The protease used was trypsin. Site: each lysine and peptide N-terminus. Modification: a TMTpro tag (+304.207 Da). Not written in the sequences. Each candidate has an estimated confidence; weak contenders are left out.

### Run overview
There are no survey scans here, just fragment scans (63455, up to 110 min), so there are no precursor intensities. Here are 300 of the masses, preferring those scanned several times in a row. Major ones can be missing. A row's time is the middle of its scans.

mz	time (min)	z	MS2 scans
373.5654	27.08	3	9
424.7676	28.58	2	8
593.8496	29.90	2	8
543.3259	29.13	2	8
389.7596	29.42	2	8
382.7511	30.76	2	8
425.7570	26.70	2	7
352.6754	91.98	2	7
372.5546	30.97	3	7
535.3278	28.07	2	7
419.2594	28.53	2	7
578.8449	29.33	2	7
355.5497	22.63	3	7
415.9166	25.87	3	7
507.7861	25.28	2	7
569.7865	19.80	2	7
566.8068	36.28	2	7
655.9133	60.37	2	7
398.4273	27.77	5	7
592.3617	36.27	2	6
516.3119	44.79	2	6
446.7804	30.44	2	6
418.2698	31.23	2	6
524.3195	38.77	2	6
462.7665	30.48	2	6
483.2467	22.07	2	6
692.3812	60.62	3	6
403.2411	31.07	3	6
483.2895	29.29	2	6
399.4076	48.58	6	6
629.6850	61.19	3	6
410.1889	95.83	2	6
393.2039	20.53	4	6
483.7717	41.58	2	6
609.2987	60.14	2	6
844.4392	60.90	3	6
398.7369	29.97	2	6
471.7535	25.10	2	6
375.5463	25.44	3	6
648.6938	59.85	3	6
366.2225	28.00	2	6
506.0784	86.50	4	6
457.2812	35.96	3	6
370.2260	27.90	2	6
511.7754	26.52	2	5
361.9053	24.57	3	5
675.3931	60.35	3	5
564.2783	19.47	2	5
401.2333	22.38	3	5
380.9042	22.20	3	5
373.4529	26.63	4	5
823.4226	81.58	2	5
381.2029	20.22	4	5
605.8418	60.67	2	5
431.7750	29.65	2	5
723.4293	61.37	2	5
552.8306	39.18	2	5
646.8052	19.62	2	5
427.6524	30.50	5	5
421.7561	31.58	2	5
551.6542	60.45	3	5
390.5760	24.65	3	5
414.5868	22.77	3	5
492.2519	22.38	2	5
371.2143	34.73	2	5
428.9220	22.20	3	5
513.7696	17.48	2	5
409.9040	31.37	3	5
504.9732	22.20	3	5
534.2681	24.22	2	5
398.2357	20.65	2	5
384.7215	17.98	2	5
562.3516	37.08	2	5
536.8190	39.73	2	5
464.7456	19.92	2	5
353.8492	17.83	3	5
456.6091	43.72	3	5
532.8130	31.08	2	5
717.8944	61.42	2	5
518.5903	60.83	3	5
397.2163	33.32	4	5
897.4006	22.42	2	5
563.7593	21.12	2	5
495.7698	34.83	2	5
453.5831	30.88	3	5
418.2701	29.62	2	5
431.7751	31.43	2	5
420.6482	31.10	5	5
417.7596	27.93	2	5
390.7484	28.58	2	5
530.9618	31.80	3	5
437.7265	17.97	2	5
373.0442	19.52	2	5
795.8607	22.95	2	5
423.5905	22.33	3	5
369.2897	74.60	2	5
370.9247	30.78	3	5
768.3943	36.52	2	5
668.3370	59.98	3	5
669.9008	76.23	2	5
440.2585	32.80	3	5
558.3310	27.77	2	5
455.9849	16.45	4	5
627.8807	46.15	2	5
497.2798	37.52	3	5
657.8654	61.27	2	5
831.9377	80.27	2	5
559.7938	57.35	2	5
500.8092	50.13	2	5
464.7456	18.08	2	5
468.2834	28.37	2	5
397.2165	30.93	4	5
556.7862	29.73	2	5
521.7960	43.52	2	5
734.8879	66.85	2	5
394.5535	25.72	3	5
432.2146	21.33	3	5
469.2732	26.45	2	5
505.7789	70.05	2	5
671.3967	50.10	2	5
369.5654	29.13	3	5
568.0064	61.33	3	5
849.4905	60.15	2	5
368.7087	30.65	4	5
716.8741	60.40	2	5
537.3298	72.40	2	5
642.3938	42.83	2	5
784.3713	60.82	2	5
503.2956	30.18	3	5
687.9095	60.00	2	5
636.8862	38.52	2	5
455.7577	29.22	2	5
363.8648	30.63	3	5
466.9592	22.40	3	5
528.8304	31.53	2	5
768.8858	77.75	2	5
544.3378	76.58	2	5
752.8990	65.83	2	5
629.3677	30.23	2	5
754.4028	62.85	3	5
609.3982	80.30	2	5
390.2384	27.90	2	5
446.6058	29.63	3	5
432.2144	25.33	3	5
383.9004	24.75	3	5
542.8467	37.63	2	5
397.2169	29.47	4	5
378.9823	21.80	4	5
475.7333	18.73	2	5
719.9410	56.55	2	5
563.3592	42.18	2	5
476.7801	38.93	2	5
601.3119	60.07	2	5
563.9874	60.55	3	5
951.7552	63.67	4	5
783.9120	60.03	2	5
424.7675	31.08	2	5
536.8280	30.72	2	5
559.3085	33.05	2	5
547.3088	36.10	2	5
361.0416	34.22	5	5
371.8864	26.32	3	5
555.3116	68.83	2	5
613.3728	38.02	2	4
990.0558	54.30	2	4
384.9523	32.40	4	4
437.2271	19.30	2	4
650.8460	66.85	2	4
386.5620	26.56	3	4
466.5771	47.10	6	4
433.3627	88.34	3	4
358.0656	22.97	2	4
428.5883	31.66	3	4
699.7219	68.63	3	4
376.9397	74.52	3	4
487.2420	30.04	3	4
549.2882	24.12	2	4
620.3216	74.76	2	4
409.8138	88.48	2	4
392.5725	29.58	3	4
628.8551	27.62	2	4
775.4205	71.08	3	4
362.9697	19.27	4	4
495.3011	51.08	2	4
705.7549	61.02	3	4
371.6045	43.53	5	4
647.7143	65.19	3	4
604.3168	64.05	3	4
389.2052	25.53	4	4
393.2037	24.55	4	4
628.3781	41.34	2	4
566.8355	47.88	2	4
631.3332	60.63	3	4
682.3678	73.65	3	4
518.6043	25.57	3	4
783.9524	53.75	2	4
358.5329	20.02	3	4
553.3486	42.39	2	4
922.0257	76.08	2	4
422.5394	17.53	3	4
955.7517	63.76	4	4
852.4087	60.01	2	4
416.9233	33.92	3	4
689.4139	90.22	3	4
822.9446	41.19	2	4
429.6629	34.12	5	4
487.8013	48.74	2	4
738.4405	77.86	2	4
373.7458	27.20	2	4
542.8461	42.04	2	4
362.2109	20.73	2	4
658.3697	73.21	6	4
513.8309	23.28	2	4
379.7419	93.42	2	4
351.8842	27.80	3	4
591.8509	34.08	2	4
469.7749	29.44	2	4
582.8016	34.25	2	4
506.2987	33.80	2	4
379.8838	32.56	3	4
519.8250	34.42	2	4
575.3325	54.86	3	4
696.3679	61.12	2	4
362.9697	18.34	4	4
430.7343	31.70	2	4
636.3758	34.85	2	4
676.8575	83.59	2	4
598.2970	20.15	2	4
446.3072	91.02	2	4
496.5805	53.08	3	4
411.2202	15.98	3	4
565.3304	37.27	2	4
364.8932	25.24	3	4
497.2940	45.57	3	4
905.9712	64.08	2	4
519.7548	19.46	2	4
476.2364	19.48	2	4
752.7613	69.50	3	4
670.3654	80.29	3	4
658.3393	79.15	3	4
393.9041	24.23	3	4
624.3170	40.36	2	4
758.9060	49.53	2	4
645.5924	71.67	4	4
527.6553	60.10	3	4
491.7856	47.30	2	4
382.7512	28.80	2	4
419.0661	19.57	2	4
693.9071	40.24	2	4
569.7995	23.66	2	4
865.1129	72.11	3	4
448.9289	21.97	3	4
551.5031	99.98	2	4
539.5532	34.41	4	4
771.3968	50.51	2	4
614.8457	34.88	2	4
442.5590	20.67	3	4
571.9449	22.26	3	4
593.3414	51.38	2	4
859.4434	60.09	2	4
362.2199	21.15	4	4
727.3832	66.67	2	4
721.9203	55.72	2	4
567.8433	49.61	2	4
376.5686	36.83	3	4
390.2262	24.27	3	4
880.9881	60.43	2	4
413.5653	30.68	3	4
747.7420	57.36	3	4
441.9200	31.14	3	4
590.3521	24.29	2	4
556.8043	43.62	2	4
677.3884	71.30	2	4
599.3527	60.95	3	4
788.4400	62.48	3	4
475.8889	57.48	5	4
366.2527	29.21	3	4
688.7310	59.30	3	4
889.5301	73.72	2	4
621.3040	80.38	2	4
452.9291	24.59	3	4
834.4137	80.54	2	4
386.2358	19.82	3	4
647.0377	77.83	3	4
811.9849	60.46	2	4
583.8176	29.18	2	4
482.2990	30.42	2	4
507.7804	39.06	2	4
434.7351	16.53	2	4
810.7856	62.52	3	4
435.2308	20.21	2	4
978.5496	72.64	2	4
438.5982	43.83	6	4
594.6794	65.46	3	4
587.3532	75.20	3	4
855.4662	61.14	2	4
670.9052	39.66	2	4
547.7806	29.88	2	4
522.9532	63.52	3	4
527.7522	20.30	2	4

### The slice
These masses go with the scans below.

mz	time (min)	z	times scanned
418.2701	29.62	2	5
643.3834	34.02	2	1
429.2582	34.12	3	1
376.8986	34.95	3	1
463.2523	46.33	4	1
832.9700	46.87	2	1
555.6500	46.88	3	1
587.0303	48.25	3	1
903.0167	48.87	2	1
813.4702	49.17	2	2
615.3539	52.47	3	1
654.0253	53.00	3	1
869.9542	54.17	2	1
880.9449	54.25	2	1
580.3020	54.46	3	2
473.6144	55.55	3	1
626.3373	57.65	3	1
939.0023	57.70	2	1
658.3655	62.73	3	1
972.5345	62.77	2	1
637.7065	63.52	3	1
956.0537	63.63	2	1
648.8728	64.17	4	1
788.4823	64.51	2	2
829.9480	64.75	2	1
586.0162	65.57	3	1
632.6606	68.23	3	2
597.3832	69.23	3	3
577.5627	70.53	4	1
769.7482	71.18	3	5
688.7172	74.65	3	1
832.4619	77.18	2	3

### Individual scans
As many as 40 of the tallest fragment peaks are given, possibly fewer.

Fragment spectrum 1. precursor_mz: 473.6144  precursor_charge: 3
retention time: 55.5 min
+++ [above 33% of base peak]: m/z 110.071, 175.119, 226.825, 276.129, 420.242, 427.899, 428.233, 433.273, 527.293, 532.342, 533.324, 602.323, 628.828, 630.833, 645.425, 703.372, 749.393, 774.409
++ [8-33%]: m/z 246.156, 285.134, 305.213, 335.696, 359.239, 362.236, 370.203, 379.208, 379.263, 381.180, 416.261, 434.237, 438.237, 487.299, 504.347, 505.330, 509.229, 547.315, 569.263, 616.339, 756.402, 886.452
Ranking:
* GAVLASEQALR	firm
Fragment ions:
175.12: y1
359.24: y3
487.30: y4
616.34: y5
703.37: y6
774.41: y7
362.24: b1
433.27: b2
532.34: b3
645.43: b4
756.40: y7-H2O
504.35: a3
305.21: intact tag
Probably mixed in: DIHFEGLQR (3+), giving y3 416.26, b2 533.32, y5 602.32, y6 749.39, y7 886.45

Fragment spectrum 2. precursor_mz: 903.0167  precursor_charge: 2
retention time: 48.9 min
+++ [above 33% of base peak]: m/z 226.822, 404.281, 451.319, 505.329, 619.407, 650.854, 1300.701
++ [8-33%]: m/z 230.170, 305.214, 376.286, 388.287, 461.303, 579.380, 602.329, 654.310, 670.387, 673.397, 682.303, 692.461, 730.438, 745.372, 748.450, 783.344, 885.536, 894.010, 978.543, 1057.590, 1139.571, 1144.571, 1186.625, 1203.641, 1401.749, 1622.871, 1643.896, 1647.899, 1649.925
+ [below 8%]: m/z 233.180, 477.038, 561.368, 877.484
Ranking:
* VTPPQTEEPAK	firm
Fragment ions:
451.32: y1
619.41: y3
748.45: y4
877.48: y5
978.54: y6
1203.64: y8
602.33: y8(2+)
1300.70: y9
650.85: y9(2+)
1401.75: y10
404.28: b1
505.33: b2
1057.59: b7
1186.63: b8
730.44: y4-H2O
376.29: a1
894.01: precursor-H2O(2+)
682.30: internal PPQTEE
305.21: intact tag

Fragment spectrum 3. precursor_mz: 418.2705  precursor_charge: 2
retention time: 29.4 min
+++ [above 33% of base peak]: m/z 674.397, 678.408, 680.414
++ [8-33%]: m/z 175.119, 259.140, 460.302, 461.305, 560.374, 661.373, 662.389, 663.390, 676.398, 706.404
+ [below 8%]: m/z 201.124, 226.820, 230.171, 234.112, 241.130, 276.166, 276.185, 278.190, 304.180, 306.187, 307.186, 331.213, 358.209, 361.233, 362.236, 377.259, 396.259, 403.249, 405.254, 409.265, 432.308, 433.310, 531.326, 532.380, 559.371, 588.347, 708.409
Ranking: no peptide assigned

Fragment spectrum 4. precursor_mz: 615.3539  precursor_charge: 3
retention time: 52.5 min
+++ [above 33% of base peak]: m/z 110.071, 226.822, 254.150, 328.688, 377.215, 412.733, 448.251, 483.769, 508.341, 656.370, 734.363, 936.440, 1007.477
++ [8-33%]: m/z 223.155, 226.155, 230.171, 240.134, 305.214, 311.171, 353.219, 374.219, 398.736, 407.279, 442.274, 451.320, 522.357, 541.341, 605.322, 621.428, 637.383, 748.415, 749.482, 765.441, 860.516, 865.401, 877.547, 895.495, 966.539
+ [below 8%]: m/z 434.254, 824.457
Ranking:
* HVDPAAAIQQ(+0.98)GK	firm
Fragment ions:
451.32: y1
508.34: y2
637.38: y3
765.44: y4
442.27: b1
541.34: b2
656.37: b3
328.69: b3(2+)
377.22: b4(2+)
824.46: b5
412.73: b5(2+)
895.50: b6
448.25: b6(2+)
966.54: b7
483.77: b7(2+)
748.42: y4-NH3
240.13: internal PAA
311.17: internal PAAA
110.07: imm(H)
305.21: intact tag

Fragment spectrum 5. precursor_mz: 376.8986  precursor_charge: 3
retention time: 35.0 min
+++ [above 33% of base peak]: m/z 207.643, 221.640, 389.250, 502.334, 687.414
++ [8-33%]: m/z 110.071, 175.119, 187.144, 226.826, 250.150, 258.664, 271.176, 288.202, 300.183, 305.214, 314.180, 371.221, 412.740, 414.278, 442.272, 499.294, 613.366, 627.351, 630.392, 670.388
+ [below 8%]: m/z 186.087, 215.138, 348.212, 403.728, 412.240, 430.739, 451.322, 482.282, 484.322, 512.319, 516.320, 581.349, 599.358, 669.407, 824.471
Ranking:
* HGQITIR	firm
Fragment ions:
175.12: y1
288.20: y2
389.25: y3
502.33: y4
630.39: y5
687.41: y6
442.27: b1
221.64: b1(2+)
499.29: b2
250.15: b2(2+)
627.35: b3
314.18: b3(2+)
271.18: y2-NH3
484.32: y4-H2O
613.37: y5-NH3
669.41: y6-H2O
670.39: y6-NH3
412.24: b5-H2O(2+)
414.28: a1
599.36: a3
371.22: precursor-NH3(3+)
186.09: internal GQ
187.14: internal IT-CO
215.14: internal IT
110.07: imm(H)
305.21: intact tag

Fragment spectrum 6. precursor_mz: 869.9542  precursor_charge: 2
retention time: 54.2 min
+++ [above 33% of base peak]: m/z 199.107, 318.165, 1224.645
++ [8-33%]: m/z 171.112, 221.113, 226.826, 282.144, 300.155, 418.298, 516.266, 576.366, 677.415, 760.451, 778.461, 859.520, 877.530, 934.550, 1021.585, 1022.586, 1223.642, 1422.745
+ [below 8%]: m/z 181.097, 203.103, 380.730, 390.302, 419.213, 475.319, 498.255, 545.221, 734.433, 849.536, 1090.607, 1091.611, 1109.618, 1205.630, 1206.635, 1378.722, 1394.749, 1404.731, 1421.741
Ranking:
* LGTTTVGSSDPTPTT	firm
Fragment ions:
221.11: y2
318.17: y3
419.21: y4
516.27: y5
418.30: b1
475.32: b2
576.37: b3
677.42: b4
778.46: b5
877.53: b6
934.55: b7
1021.59: b8
1223.64: b10
1421.74: b12
203.10: y2-H2O
300.16: y3-H2O
498.26: y5-H2O
760.45: b5-H2O
859.52: b6-H2O
1090.61: b9-H2O
1205.63: b10-H2O
390.30: a1
849.54: a6
171.11: internal PT-CO
181.10: internal PT-H2O
199.11: internal PT
1022.59: b8 M+1
1091.61: b9-H2O M+1
1206.64: b10-H2O M+1

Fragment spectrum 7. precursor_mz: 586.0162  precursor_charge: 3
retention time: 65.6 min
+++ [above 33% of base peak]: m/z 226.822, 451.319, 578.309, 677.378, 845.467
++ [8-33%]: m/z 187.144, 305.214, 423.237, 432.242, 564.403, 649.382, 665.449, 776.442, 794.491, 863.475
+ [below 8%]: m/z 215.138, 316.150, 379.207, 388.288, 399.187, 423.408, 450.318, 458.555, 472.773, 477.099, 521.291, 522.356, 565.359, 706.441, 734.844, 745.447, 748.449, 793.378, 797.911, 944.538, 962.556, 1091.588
Ranking:
* SEGVVSVETLK	firm
Fragment ions:
451.32: y1
564.40: y2
665.45: y3
794.49: y4
521.29: b2
578.31: b3
677.38: b4
776.44: b5
863.48: b6
1091.59: b8
845.47: b6-H2O
944.54: b7-H2O
649.38: a4
748.45: a5
187.14: internal TL-CO
215.14: internal TL
316.15: internal SVE
305.21: intact tag

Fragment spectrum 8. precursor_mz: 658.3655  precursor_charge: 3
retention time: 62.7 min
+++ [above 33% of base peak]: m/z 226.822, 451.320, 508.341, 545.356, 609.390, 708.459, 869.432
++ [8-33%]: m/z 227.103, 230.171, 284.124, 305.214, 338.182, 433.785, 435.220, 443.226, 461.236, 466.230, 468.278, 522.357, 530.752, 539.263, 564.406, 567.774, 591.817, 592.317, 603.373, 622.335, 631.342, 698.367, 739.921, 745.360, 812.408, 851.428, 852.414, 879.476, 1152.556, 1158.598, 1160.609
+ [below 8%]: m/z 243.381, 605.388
Ranking:
* YTENGPEGLVTGK	firm
Fragment ions:
451.32: y1
508.34: y2
609.39: y3
708.46: y4
468.28: b1
698.37: b3
812.41: b4
869.43: b5
1152.56: b8
851.43: b5-H2O
852.41: b5-NH3
227.10: internal PE
284.12: internal GPE
305.21: intact tag

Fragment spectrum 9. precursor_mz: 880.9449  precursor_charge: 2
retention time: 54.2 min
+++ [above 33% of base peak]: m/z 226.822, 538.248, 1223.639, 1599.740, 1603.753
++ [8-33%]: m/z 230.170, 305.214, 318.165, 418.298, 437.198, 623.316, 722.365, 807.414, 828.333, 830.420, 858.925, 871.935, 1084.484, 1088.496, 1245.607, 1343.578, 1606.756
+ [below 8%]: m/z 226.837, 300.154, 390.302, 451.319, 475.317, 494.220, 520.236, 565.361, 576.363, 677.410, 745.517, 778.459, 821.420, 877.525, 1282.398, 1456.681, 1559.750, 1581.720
Relative to scan 6, the neutral mass is about 21.98 Da heavier. Shared peaks include that scan's b1, b2, b3, b4, b5, b6 and y3. Moved by the same mass: that scan's b10 to 1245.61.
Ranking:
* LGTTTVGSSDPTPTT with a sodium ion in place of a proton (+21.982 Da); the site is not settled	good
Fragment ions:
318.17: y3
1084.48: y11
1343.58: y14
418.30: b1
475.32: b2
576.36: b3
677.41: b4
778.46: b5
877.53: b6
1245.61: b10
300.15: y3-H2O
390.30: a1
871.94: precursor-H2O(2+)
305.21: intact tag

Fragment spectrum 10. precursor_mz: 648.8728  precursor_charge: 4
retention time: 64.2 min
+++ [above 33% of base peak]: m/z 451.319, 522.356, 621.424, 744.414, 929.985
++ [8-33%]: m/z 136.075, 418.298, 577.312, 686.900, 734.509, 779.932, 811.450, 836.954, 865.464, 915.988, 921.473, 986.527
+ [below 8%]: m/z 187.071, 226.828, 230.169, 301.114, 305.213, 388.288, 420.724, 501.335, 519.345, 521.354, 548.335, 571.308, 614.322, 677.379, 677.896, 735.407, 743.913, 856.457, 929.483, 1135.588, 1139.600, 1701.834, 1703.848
Ranking:
* ITEYEKDANGELVAK	firm
Fragment ions:
451.32: y1
522.36: y2
621.42: y3
734.51: y4
418.30: b1
519.35: b2
811.45: b4
686.90: b6(2+)
744.41: b7(2+)
779.93: b8(2+)
836.95: b9(2+)
865.46: b10(2+)
929.99: b11(2+)
986.53: b12(2+)
501.34: b2-H2O
677.90: b6-H2O(2+)
735.41: b7-H2O(2+)
856.46: b10-H2O(2+)
921.47: b11-NH3(2+)
187.07: internal DA
301.11: internal DAN
548.34: internal KD
677.38: internal EKD
136.08: imm(Y)
305.21: intact tag

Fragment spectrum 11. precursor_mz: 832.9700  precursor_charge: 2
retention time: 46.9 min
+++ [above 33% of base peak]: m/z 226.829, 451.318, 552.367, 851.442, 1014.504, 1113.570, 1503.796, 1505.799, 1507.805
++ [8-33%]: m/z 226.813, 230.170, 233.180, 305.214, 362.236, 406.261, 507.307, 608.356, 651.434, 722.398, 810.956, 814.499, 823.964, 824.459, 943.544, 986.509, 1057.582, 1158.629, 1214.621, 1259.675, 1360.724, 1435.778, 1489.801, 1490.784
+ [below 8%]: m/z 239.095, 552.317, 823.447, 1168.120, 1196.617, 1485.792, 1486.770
Ranking:
* TTTNEYVTK	firm
Fragment ions:
451.32: y1
552.37: y2
651.43: y3
814.50: y4
943.54: y5
1057.58: y6
1158.63: y7
1259.68: y8
406.26: b1
507.31: b2
608.36: b3
722.40: b4
851.44: b5
1014.50: b6
1113.57: b7
1214.62: b8
1196.62: b8-H2O
823.45: a5
986.51: a6
823.96: precursor-H2O(2+)
824.46: precursor-NH3(2+)
305.21: intact tag

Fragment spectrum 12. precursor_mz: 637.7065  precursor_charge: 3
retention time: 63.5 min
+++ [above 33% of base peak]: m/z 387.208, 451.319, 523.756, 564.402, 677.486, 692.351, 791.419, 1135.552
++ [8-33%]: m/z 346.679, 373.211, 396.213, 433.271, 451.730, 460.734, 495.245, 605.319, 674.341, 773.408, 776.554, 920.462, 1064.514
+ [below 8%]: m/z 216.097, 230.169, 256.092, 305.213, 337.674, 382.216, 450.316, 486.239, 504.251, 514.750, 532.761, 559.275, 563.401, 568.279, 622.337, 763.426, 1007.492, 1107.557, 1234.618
Ranking:
* QGDSVESGAVLIK	firm
Fragment ions:
451.32: y1
564.40: y2
677.49: y3
776.55: y4
433.27: b1
605.32: b3
692.35: b4
791.42: b5
920.46: b6
1007.49: b7
1064.51: b8
1135.55: b9
1234.62: b10
674.34: b4-H2O
773.41: b5-H2O
763.43: a5
1107.56: a9
216.10: internal SGA
305.21: intact tag

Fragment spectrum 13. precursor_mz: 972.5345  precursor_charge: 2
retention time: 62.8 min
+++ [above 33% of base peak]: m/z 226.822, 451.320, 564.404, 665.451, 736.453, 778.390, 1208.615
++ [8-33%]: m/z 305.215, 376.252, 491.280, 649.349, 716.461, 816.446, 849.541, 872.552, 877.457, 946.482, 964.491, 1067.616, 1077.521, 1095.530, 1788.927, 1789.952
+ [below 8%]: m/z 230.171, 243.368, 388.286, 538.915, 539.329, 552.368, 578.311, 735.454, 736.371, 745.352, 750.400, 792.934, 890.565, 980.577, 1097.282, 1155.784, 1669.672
Ranking:
* ADSAEVSMIPSTK	firm
Fragment ions:
451.32: y1
552.37: y2
736.45: y4
849.54: y5
980.58: y6
1067.62: y7
376.25: b1
491.28: b2
578.31: b3
649.35: b4
778.39: b5
877.46: b6
964.49: b7
1095.53: b8
1208.62: b9
946.48: b7-H2O
1077.52: b8-H2O
750.40: a5
305.22: intact tag

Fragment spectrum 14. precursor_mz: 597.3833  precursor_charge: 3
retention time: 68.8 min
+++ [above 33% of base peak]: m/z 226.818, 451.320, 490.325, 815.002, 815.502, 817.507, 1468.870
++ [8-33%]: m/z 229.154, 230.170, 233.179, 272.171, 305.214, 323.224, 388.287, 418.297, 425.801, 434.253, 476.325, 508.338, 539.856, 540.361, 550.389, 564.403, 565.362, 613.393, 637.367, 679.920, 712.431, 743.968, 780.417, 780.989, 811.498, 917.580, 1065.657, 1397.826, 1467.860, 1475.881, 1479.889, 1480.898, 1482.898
Ranking:
* LKEVFGGK	firm
Fragment ions:
451.32: y1
508.34: y2
565.36: y3
712.43: y4
811.50: y5
418.30: b1
425.80: b2(2+)
490.33: b3(2+)
539.86: b4(2+)
613.39: b5(2+)
305.21: intact tag
540.36: b4(2+) M+1

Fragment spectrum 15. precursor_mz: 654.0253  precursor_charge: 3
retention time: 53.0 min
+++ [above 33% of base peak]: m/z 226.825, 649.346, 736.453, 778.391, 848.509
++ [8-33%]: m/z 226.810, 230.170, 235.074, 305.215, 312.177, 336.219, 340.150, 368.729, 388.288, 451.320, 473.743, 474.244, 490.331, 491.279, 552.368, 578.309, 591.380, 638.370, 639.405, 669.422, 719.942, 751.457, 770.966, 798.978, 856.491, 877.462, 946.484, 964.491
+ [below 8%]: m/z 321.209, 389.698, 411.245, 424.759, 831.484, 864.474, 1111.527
Against scan 13, this peptide measures about 16.00 Da heavier. Shared peaks include scan 13's b3, b4, b5, b6, b7, y1, y2 and y4. Moved by the same mass: scan 13's b8 to 1111.53.
Ranking:
* ADSAEVSM(+15.99)IPSTK	firm
Fragment ions:
451.32: y1
552.37: y2
639.41: y3
736.45: y4
368.73: y4(2+)
491.28: b2
578.31: b3
649.35: b4
778.39: b5
877.46: b6
964.49: b7
1111.53: b8
946.48: b7-H2O
235.07: internal SM(+15.99)
305.22: intact tag

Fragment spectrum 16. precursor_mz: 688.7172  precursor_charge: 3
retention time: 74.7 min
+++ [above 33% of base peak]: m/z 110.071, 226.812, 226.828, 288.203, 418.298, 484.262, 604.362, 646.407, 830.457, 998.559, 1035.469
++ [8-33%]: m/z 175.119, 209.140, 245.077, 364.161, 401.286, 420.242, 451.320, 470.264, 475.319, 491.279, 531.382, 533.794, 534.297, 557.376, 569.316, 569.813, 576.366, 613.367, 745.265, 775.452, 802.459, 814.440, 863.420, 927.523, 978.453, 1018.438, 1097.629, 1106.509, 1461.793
Ranking:
* DALPEHVAISNPLDLR	firm
Fragment ions:
175.12: y1
288.20: y2
613.37: y5
814.44: y7
927.52: y8
998.56: y9
1097.63: y10
420.24: b1
491.28: b2
604.36: b3
830.46: b5
484.26: b6(2+)
533.79: b7(2+)
569.32: b8(2+)
576.37: a3
802.46: a5
364.16: internal PEH
110.07: imm(H)
569.81: b8(2+) M+1

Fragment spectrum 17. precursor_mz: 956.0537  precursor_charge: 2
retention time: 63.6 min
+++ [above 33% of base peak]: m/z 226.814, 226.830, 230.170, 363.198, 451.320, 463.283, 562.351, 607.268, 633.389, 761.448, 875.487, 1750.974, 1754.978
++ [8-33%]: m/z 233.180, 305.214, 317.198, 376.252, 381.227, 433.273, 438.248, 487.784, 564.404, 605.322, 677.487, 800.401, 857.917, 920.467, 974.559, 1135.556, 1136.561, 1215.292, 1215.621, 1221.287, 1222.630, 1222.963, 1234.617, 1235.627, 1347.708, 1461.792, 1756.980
The same neutral mass as scan 12, at another charge and at about the same time. The peaks in common include scan 12's b1, b3, b6, b9, b10, y1, y2 and y3.
Ranking:
* QGDSVESGAVLIK	firm
Fragment ions:
451.32: y1
564.40: y2
677.49: y3
433.27: b1
605.32: b3
920.47: b6
1135.56: b9
1234.62: b10
1347.71: b11
305.21: intact tag
1136.56: b9 M+1
1235.63: b10 M+1

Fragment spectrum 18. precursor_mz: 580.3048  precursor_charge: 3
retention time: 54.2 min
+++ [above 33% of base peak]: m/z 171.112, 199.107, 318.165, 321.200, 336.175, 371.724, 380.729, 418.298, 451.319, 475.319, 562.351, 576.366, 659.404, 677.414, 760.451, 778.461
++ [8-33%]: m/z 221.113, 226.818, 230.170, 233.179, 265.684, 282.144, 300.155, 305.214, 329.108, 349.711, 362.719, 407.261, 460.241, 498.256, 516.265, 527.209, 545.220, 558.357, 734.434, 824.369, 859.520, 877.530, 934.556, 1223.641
Same neutral mass as scan 6, in a different charge state and at about the same time. Recurring here: that scan's b4, b5, b6, b7, b10, y2, y3 and y5.
Ranking:
* LGTTTVGSSDPTPTT	firm
Fragment ions:
221.11: y2
318.17: y3
516.27: y5
418.30: b1
475.32: b2
576.37: b3
677.41: b4
778.46: b5
877.53: b6
934.56: b7
1223.64: b10
300.16: y3-H2O
498.26: y5-H2O
558.36: b3-H2O
659.40: b4-H2O
760.45: b5-H2O
859.52: b6-H2O
171.11: internal PT-CO
199.11: internal PT
305.21: intact tag

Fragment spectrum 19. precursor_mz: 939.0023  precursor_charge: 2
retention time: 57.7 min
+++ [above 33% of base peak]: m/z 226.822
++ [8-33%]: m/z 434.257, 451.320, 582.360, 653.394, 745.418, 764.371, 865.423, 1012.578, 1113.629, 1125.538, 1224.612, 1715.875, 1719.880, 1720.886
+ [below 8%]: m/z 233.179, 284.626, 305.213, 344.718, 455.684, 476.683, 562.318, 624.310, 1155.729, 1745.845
Ranking:
* EQSDTPYVAMK	firm
Fragment ions:
451.32: y1
582.36: y2
653.39: y3
1012.58: y6
1113.63: y7
434.26: b1
562.32: b2
764.37: b4
865.42: b5
1125.54: b7
1224.61: b8
305.21: intact tag

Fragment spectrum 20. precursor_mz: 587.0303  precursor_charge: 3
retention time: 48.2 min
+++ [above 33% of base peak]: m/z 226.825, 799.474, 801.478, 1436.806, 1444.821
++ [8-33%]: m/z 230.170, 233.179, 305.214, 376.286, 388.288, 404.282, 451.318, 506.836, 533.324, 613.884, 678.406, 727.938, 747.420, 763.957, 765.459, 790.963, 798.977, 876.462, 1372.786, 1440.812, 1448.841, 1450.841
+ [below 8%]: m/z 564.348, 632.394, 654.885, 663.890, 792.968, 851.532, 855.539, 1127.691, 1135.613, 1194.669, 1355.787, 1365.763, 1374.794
Ranking:
* VEVDEKK	firm
Fragment ions:
451.32: y1
506.84: y3(2+)
1127.69: y4
564.35: y4(2+)
613.88: y5(2+)
678.41: y6(2+)
404.28: b1
533.32: b2
632.39: b3
747.42: b4
876.46: b5
654.89: b6(2+)
376.29: a1
305.21: intact tag

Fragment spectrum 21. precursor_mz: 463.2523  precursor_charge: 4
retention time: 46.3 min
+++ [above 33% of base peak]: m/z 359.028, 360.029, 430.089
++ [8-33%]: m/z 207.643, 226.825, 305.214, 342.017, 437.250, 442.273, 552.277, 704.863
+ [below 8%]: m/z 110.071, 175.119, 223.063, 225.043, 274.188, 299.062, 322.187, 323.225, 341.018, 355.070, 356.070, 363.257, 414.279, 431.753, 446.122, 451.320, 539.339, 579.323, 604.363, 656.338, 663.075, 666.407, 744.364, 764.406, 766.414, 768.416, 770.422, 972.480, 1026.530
Ranking:
* HPQ(+0.98)RPYTLDYVR	firm
Fragment ions:
175.12: y1
274.19: y2
437.25: y3
552.28: y4
766.41: y6
1026.53: y8
656.34: y10(2+)
704.86: y11(2+)
442.27: b1
414.28: a1
744.36: internal PQ(+0.98)RPYT
110.07: imm(H)
305.21: intact tag

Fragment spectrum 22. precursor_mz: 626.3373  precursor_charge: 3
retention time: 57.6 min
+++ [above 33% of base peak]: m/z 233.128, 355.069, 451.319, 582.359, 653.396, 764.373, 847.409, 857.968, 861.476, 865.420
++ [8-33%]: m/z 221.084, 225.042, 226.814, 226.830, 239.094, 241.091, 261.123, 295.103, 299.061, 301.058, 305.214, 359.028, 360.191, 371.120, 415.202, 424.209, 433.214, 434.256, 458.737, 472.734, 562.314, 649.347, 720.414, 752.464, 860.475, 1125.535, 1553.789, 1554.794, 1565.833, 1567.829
The same neutral mass as scan 19, at another charge and at about the same time. Shared peaks include scan 19's b1, b2, b4, b5, b7, y1, y2 and y3.
Ranking:
* EQSDTPYVAMK	firm
Fragment ions:
451.32: y1
582.36: y2
653.40: y3
752.46: y4
434.26: b1
562.31: b2
649.35: b3
764.37: b4
865.42: b5
1125.54: b7
847.41: b5-H2O
233.13: internal PY-CO
261.12: internal PY
360.19: internal PYV
305.21: intact tag

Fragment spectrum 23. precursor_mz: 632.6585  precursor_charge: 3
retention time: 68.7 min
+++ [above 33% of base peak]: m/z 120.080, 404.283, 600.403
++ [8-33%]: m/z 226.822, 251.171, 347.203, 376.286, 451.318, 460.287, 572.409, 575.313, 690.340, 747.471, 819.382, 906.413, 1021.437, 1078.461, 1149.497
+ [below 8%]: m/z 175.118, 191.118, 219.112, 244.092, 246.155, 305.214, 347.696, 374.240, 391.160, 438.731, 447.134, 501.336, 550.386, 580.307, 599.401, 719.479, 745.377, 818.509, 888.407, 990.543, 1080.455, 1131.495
Ranking:
* VPVFAGDSEDDITAR	firm
Fragment ions:
175.12: y1
246.16: y2
347.20: y3
460.29: y4
575.31: y5
690.34: y6
819.38: y7
906.41: y8
1021.44: y9
1078.46: y10
1149.50: y11
404.28: b1
501.34: b2
600.40: b3
747.47: b4
818.51: b5
888.41: y8-H2O
1131.50: y11-H2O
376.29: a1
572.41: a3
719.48: a4
191.12: internal FA-CO
219.11: internal FA
244.09: internal AGD
391.16: internal FAGD
447.13: internal DSED
120.08: imm(F)
305.21: intact tag

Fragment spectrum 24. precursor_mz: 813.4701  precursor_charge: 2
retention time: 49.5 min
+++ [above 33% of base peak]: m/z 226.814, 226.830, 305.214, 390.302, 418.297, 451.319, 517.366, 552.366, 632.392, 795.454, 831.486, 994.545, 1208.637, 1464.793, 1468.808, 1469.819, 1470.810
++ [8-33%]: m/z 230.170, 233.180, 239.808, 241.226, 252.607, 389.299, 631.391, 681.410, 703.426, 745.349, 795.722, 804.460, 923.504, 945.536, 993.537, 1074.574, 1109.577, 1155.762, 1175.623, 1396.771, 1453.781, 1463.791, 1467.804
Ranking:
* IVDAQNETK	firm
Fragment ions:
451.32: y1
552.37: y2
681.41: y3
795.45: y4
923.50: y5
994.55: y6
1109.58: y7
1208.64: y8
418.30: b1
517.37: b2
632.39: b3
703.43: b4
831.49: b5
945.54: b6
1074.57: b7
1175.62: b8
390.30: a1
804.46: precursor-H2O(2+)
305.21: intact tag

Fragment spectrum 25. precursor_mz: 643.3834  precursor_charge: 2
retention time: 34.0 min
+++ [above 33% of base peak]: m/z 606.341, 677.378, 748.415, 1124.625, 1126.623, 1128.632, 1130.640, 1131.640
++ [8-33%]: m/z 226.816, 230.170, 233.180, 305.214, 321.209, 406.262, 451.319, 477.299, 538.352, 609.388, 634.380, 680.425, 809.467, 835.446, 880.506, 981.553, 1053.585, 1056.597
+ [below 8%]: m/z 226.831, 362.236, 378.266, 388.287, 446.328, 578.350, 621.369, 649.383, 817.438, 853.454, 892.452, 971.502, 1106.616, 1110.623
Ranking:
* TAEAASK	firm
Fragment ions:
451.32: y1
538.35: y2
609.39: y3
680.43: y4
809.47: y5
880.51: y6
406.26: b1
477.30: b2
606.34: b3
677.38: b4
748.42: b5
835.45: b6
817.44: b6-H2O
378.27: a1
578.35: a3
649.38: a4
634.38: precursor-H2O(2+)
305.21: intact tag

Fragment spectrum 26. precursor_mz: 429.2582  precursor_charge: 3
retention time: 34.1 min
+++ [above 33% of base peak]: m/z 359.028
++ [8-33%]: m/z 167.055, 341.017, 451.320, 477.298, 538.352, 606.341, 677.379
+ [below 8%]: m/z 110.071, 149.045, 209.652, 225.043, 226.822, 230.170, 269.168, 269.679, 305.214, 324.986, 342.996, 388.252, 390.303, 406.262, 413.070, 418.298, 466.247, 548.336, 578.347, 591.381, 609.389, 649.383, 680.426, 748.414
The same neutral mass as scan 25, at another charge and at about the same time. Shared peaks include scan 25's b2, b3, b4, b5, y1, y2, y3 and y4.
Ranking:
* TAEAASK	firm
Fragment ions:
451.32: y1
538.35: y2
269.68: y2(2+)
609.39: y3
680.43: y4
406.26: b1
477.30: b2
606.34: b3
677.38: b4
748.41: b5
591.38: y3-H2O
578.35: a3
649.38: a4
305.21: intact tag

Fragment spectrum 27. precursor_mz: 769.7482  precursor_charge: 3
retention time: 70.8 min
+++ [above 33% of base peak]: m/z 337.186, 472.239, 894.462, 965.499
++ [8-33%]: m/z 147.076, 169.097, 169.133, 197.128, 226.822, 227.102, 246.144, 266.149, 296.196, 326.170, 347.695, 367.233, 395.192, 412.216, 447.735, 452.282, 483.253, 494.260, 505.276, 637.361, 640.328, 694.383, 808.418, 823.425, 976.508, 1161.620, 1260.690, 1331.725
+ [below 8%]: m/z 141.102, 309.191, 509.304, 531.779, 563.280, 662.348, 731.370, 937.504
Ranking:
* FGQGEAAPVVAPAPAPAPEVQ	firm
Fragment ions:
147.08: y1
246.14: y2
472.24: y4
640.33: y6
808.42: y8
976.51: y10
452.28: b1
509.30: b2
637.36: b3
694.38: b4
823.43: b5
894.46: b6
965.50: b7
1161.62: b9
1260.69: b10
1331.73: b11
937.50: a7
141.10: internal AP-CO
169.10: internal AP
169.13: internal PV-CO
197.13: internal PV
227.10: internal PE
266.15: internal PAP
296.20: internal PVV
326.17: internal PEV
337.19: internal APAP
367.23: internal APVV
395.19: internal PAPE
494.26: internal PAPEV
505.28: internal PAPAPA
563.28: internal PAPAPE

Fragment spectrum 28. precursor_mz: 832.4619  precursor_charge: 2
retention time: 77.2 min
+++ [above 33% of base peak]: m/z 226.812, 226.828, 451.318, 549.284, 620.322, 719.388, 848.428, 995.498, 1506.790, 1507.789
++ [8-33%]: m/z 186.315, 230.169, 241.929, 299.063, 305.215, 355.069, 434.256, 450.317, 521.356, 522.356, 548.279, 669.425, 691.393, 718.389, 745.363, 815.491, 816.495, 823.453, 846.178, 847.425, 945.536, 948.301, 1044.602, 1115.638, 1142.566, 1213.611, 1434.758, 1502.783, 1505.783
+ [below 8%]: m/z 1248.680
Ranking:
* EDAVEFFAK	firm
Fragment ions:
451.32: y1
522.36: y2
669.43: y3
816.50: y4
945.54: y5
1044.60: y6
1115.64: y7
434.26: b1
549.28: b2
620.32: b3
719.39: b4
848.43: b5
995.50: b6
1142.57: b7
1213.61: b8
691.39: a4
823.45: precursor-H2O(2+)
305.22: intact tag

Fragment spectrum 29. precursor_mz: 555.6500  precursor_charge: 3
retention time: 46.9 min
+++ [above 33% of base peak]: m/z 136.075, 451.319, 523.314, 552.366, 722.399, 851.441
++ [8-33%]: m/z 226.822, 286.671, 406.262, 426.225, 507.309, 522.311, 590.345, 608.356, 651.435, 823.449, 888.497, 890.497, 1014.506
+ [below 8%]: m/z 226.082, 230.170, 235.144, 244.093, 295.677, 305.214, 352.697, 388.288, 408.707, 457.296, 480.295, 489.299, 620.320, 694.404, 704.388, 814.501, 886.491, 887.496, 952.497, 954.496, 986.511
The same neutral mass as scan 11, at another charge and at about the same time. Shared peaks include that scan's b3, b4, b5, b6, y1, y2, y3 and y4.
Ranking:
* TTTNEYVTK	firm
Fragment ions:
451.32: y1
552.37: y2
651.44: y3
814.50: y4
406.26: b1
507.31: b2
608.36: b3
722.40: b4
851.44: b5
1014.51: b6
489.30: b2-H2O
590.35: b3-H2O
704.39: b4-H2O
694.40: a4
823.45: a5
986.51: a6
226.08: internal NE-H2O
244.09: internal NE
136.08: imm(Y)
305.21: intact tag

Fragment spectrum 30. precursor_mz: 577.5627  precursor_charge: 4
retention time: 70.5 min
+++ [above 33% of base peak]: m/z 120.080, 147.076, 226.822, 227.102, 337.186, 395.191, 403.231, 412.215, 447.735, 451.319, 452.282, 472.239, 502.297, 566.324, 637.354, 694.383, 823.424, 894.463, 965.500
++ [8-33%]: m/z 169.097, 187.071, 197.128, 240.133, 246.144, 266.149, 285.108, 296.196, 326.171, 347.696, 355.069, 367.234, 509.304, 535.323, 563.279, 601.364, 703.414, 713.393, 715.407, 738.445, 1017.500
The same neutral mass as scan 27, at another charge and at about the same time. Shared peaks include that scan's b2, b4, b5, b6, b7, y1, y2 and y4.
Ranking:
* FGQGEAAPVVAPAPAPAPEVQ	firm
Fragment ions:
147.08: y1
246.14: y2
472.24: y4
452.28: b1
509.30: b2
694.38: b4
823.42: b5
894.46: b6
965.50: b7
240.13: internal AAP
266.15: internal PAP
296.20: internal PVV
326.17: internal PEV
337.19: internal APAP
367.23: internal APVV
395.19: internal PAPE
535.32: internal PVVAPA
563.28: internal PAPAPE
120.08: imm(F)

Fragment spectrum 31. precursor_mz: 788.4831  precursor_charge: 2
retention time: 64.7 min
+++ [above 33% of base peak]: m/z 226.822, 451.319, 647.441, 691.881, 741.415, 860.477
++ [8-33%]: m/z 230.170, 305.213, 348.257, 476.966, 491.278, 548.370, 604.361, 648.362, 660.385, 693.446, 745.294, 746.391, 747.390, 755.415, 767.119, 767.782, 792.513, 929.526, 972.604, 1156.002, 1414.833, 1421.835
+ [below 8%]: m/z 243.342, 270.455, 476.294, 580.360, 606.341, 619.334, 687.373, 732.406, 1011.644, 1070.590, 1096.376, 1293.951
Ranking:
* ADLPVEPVK	good
Fragment ions:
451.32: y1
647.44: y3
972.60: y6
491.28: b2
604.36: b3
929.53: b6
348.26: a1
305.21: intact tag

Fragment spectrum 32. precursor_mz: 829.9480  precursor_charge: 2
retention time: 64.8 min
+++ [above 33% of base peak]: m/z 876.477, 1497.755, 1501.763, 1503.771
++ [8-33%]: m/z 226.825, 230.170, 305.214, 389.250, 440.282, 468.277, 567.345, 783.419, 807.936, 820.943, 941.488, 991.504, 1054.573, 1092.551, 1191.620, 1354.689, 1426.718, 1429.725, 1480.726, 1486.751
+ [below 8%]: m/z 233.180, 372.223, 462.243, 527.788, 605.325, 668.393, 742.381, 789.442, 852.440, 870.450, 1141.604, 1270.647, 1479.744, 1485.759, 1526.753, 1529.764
Ranking:
* YVTDSAISETLR	firm
Fragment ions:
389.25: y3
605.33: y5
789.44: y7
876.48: y8
991.50: y9
1092.55: y10
1191.62: y11
468.28: b1
567.35: b2
668.39: b3
783.42: b4
870.45: b5
941.49: b6
1054.57: b7
1141.60: b8
1270.65: b9
372.22: y3-NH3
852.44: b5-H2O
440.28: a1
820.94: precursor-H2O(2+)
305.21: intact tag

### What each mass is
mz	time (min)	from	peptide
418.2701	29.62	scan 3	unassigned
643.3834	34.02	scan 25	TAEAASK
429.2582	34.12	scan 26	TAEAASK
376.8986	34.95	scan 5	HGQITIR
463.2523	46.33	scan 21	HPQ(+0.98)RPYTLDYVR
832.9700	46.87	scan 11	TTTNEYVTK
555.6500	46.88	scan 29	TTTNEYVTK
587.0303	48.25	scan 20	VEVDEKK
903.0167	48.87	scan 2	VTPPQTEEPAK
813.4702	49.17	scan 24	IVDAQNETK
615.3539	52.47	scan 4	HVDPAAAIQQ(+0.98)GK
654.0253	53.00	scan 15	ADSAEVSM(+15.99)IPSTK
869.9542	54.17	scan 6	LGTTTVGSSDPTPTT
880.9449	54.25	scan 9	LGTTTVGSSDPTPTT + a sodium ion in place of a proton (+21.982 Da) (site open)
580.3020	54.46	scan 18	LGTTTVGSSDPTPTT
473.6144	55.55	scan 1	GAVLASEQALR
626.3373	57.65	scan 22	EQSDTPYVAMK
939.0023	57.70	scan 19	EQSDTPYVAMK
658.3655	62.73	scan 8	YTENGPEGLVTGK
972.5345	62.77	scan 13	ADSAEVSMIPSTK
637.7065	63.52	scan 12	QGDSVESGAVLIK
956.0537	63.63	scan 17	QGDSVESGAVLIK
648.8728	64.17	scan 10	ITEYEKDANGELVAK
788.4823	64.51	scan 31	ADLPVEPVK
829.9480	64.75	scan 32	YVTDSAISETLR
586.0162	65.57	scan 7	SEGVVSVETLK
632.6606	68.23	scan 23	VPVFAGDSEDDITAR
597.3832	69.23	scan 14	LKEVFGGK
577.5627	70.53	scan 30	FGQGEAAPVVAPAPAPAPEVQ
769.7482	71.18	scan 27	FGQGEAAPVVAPAPAPAPEVQ
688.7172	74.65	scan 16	DALPEHVAISNPLDLR
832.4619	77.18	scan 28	EDAVEFFAK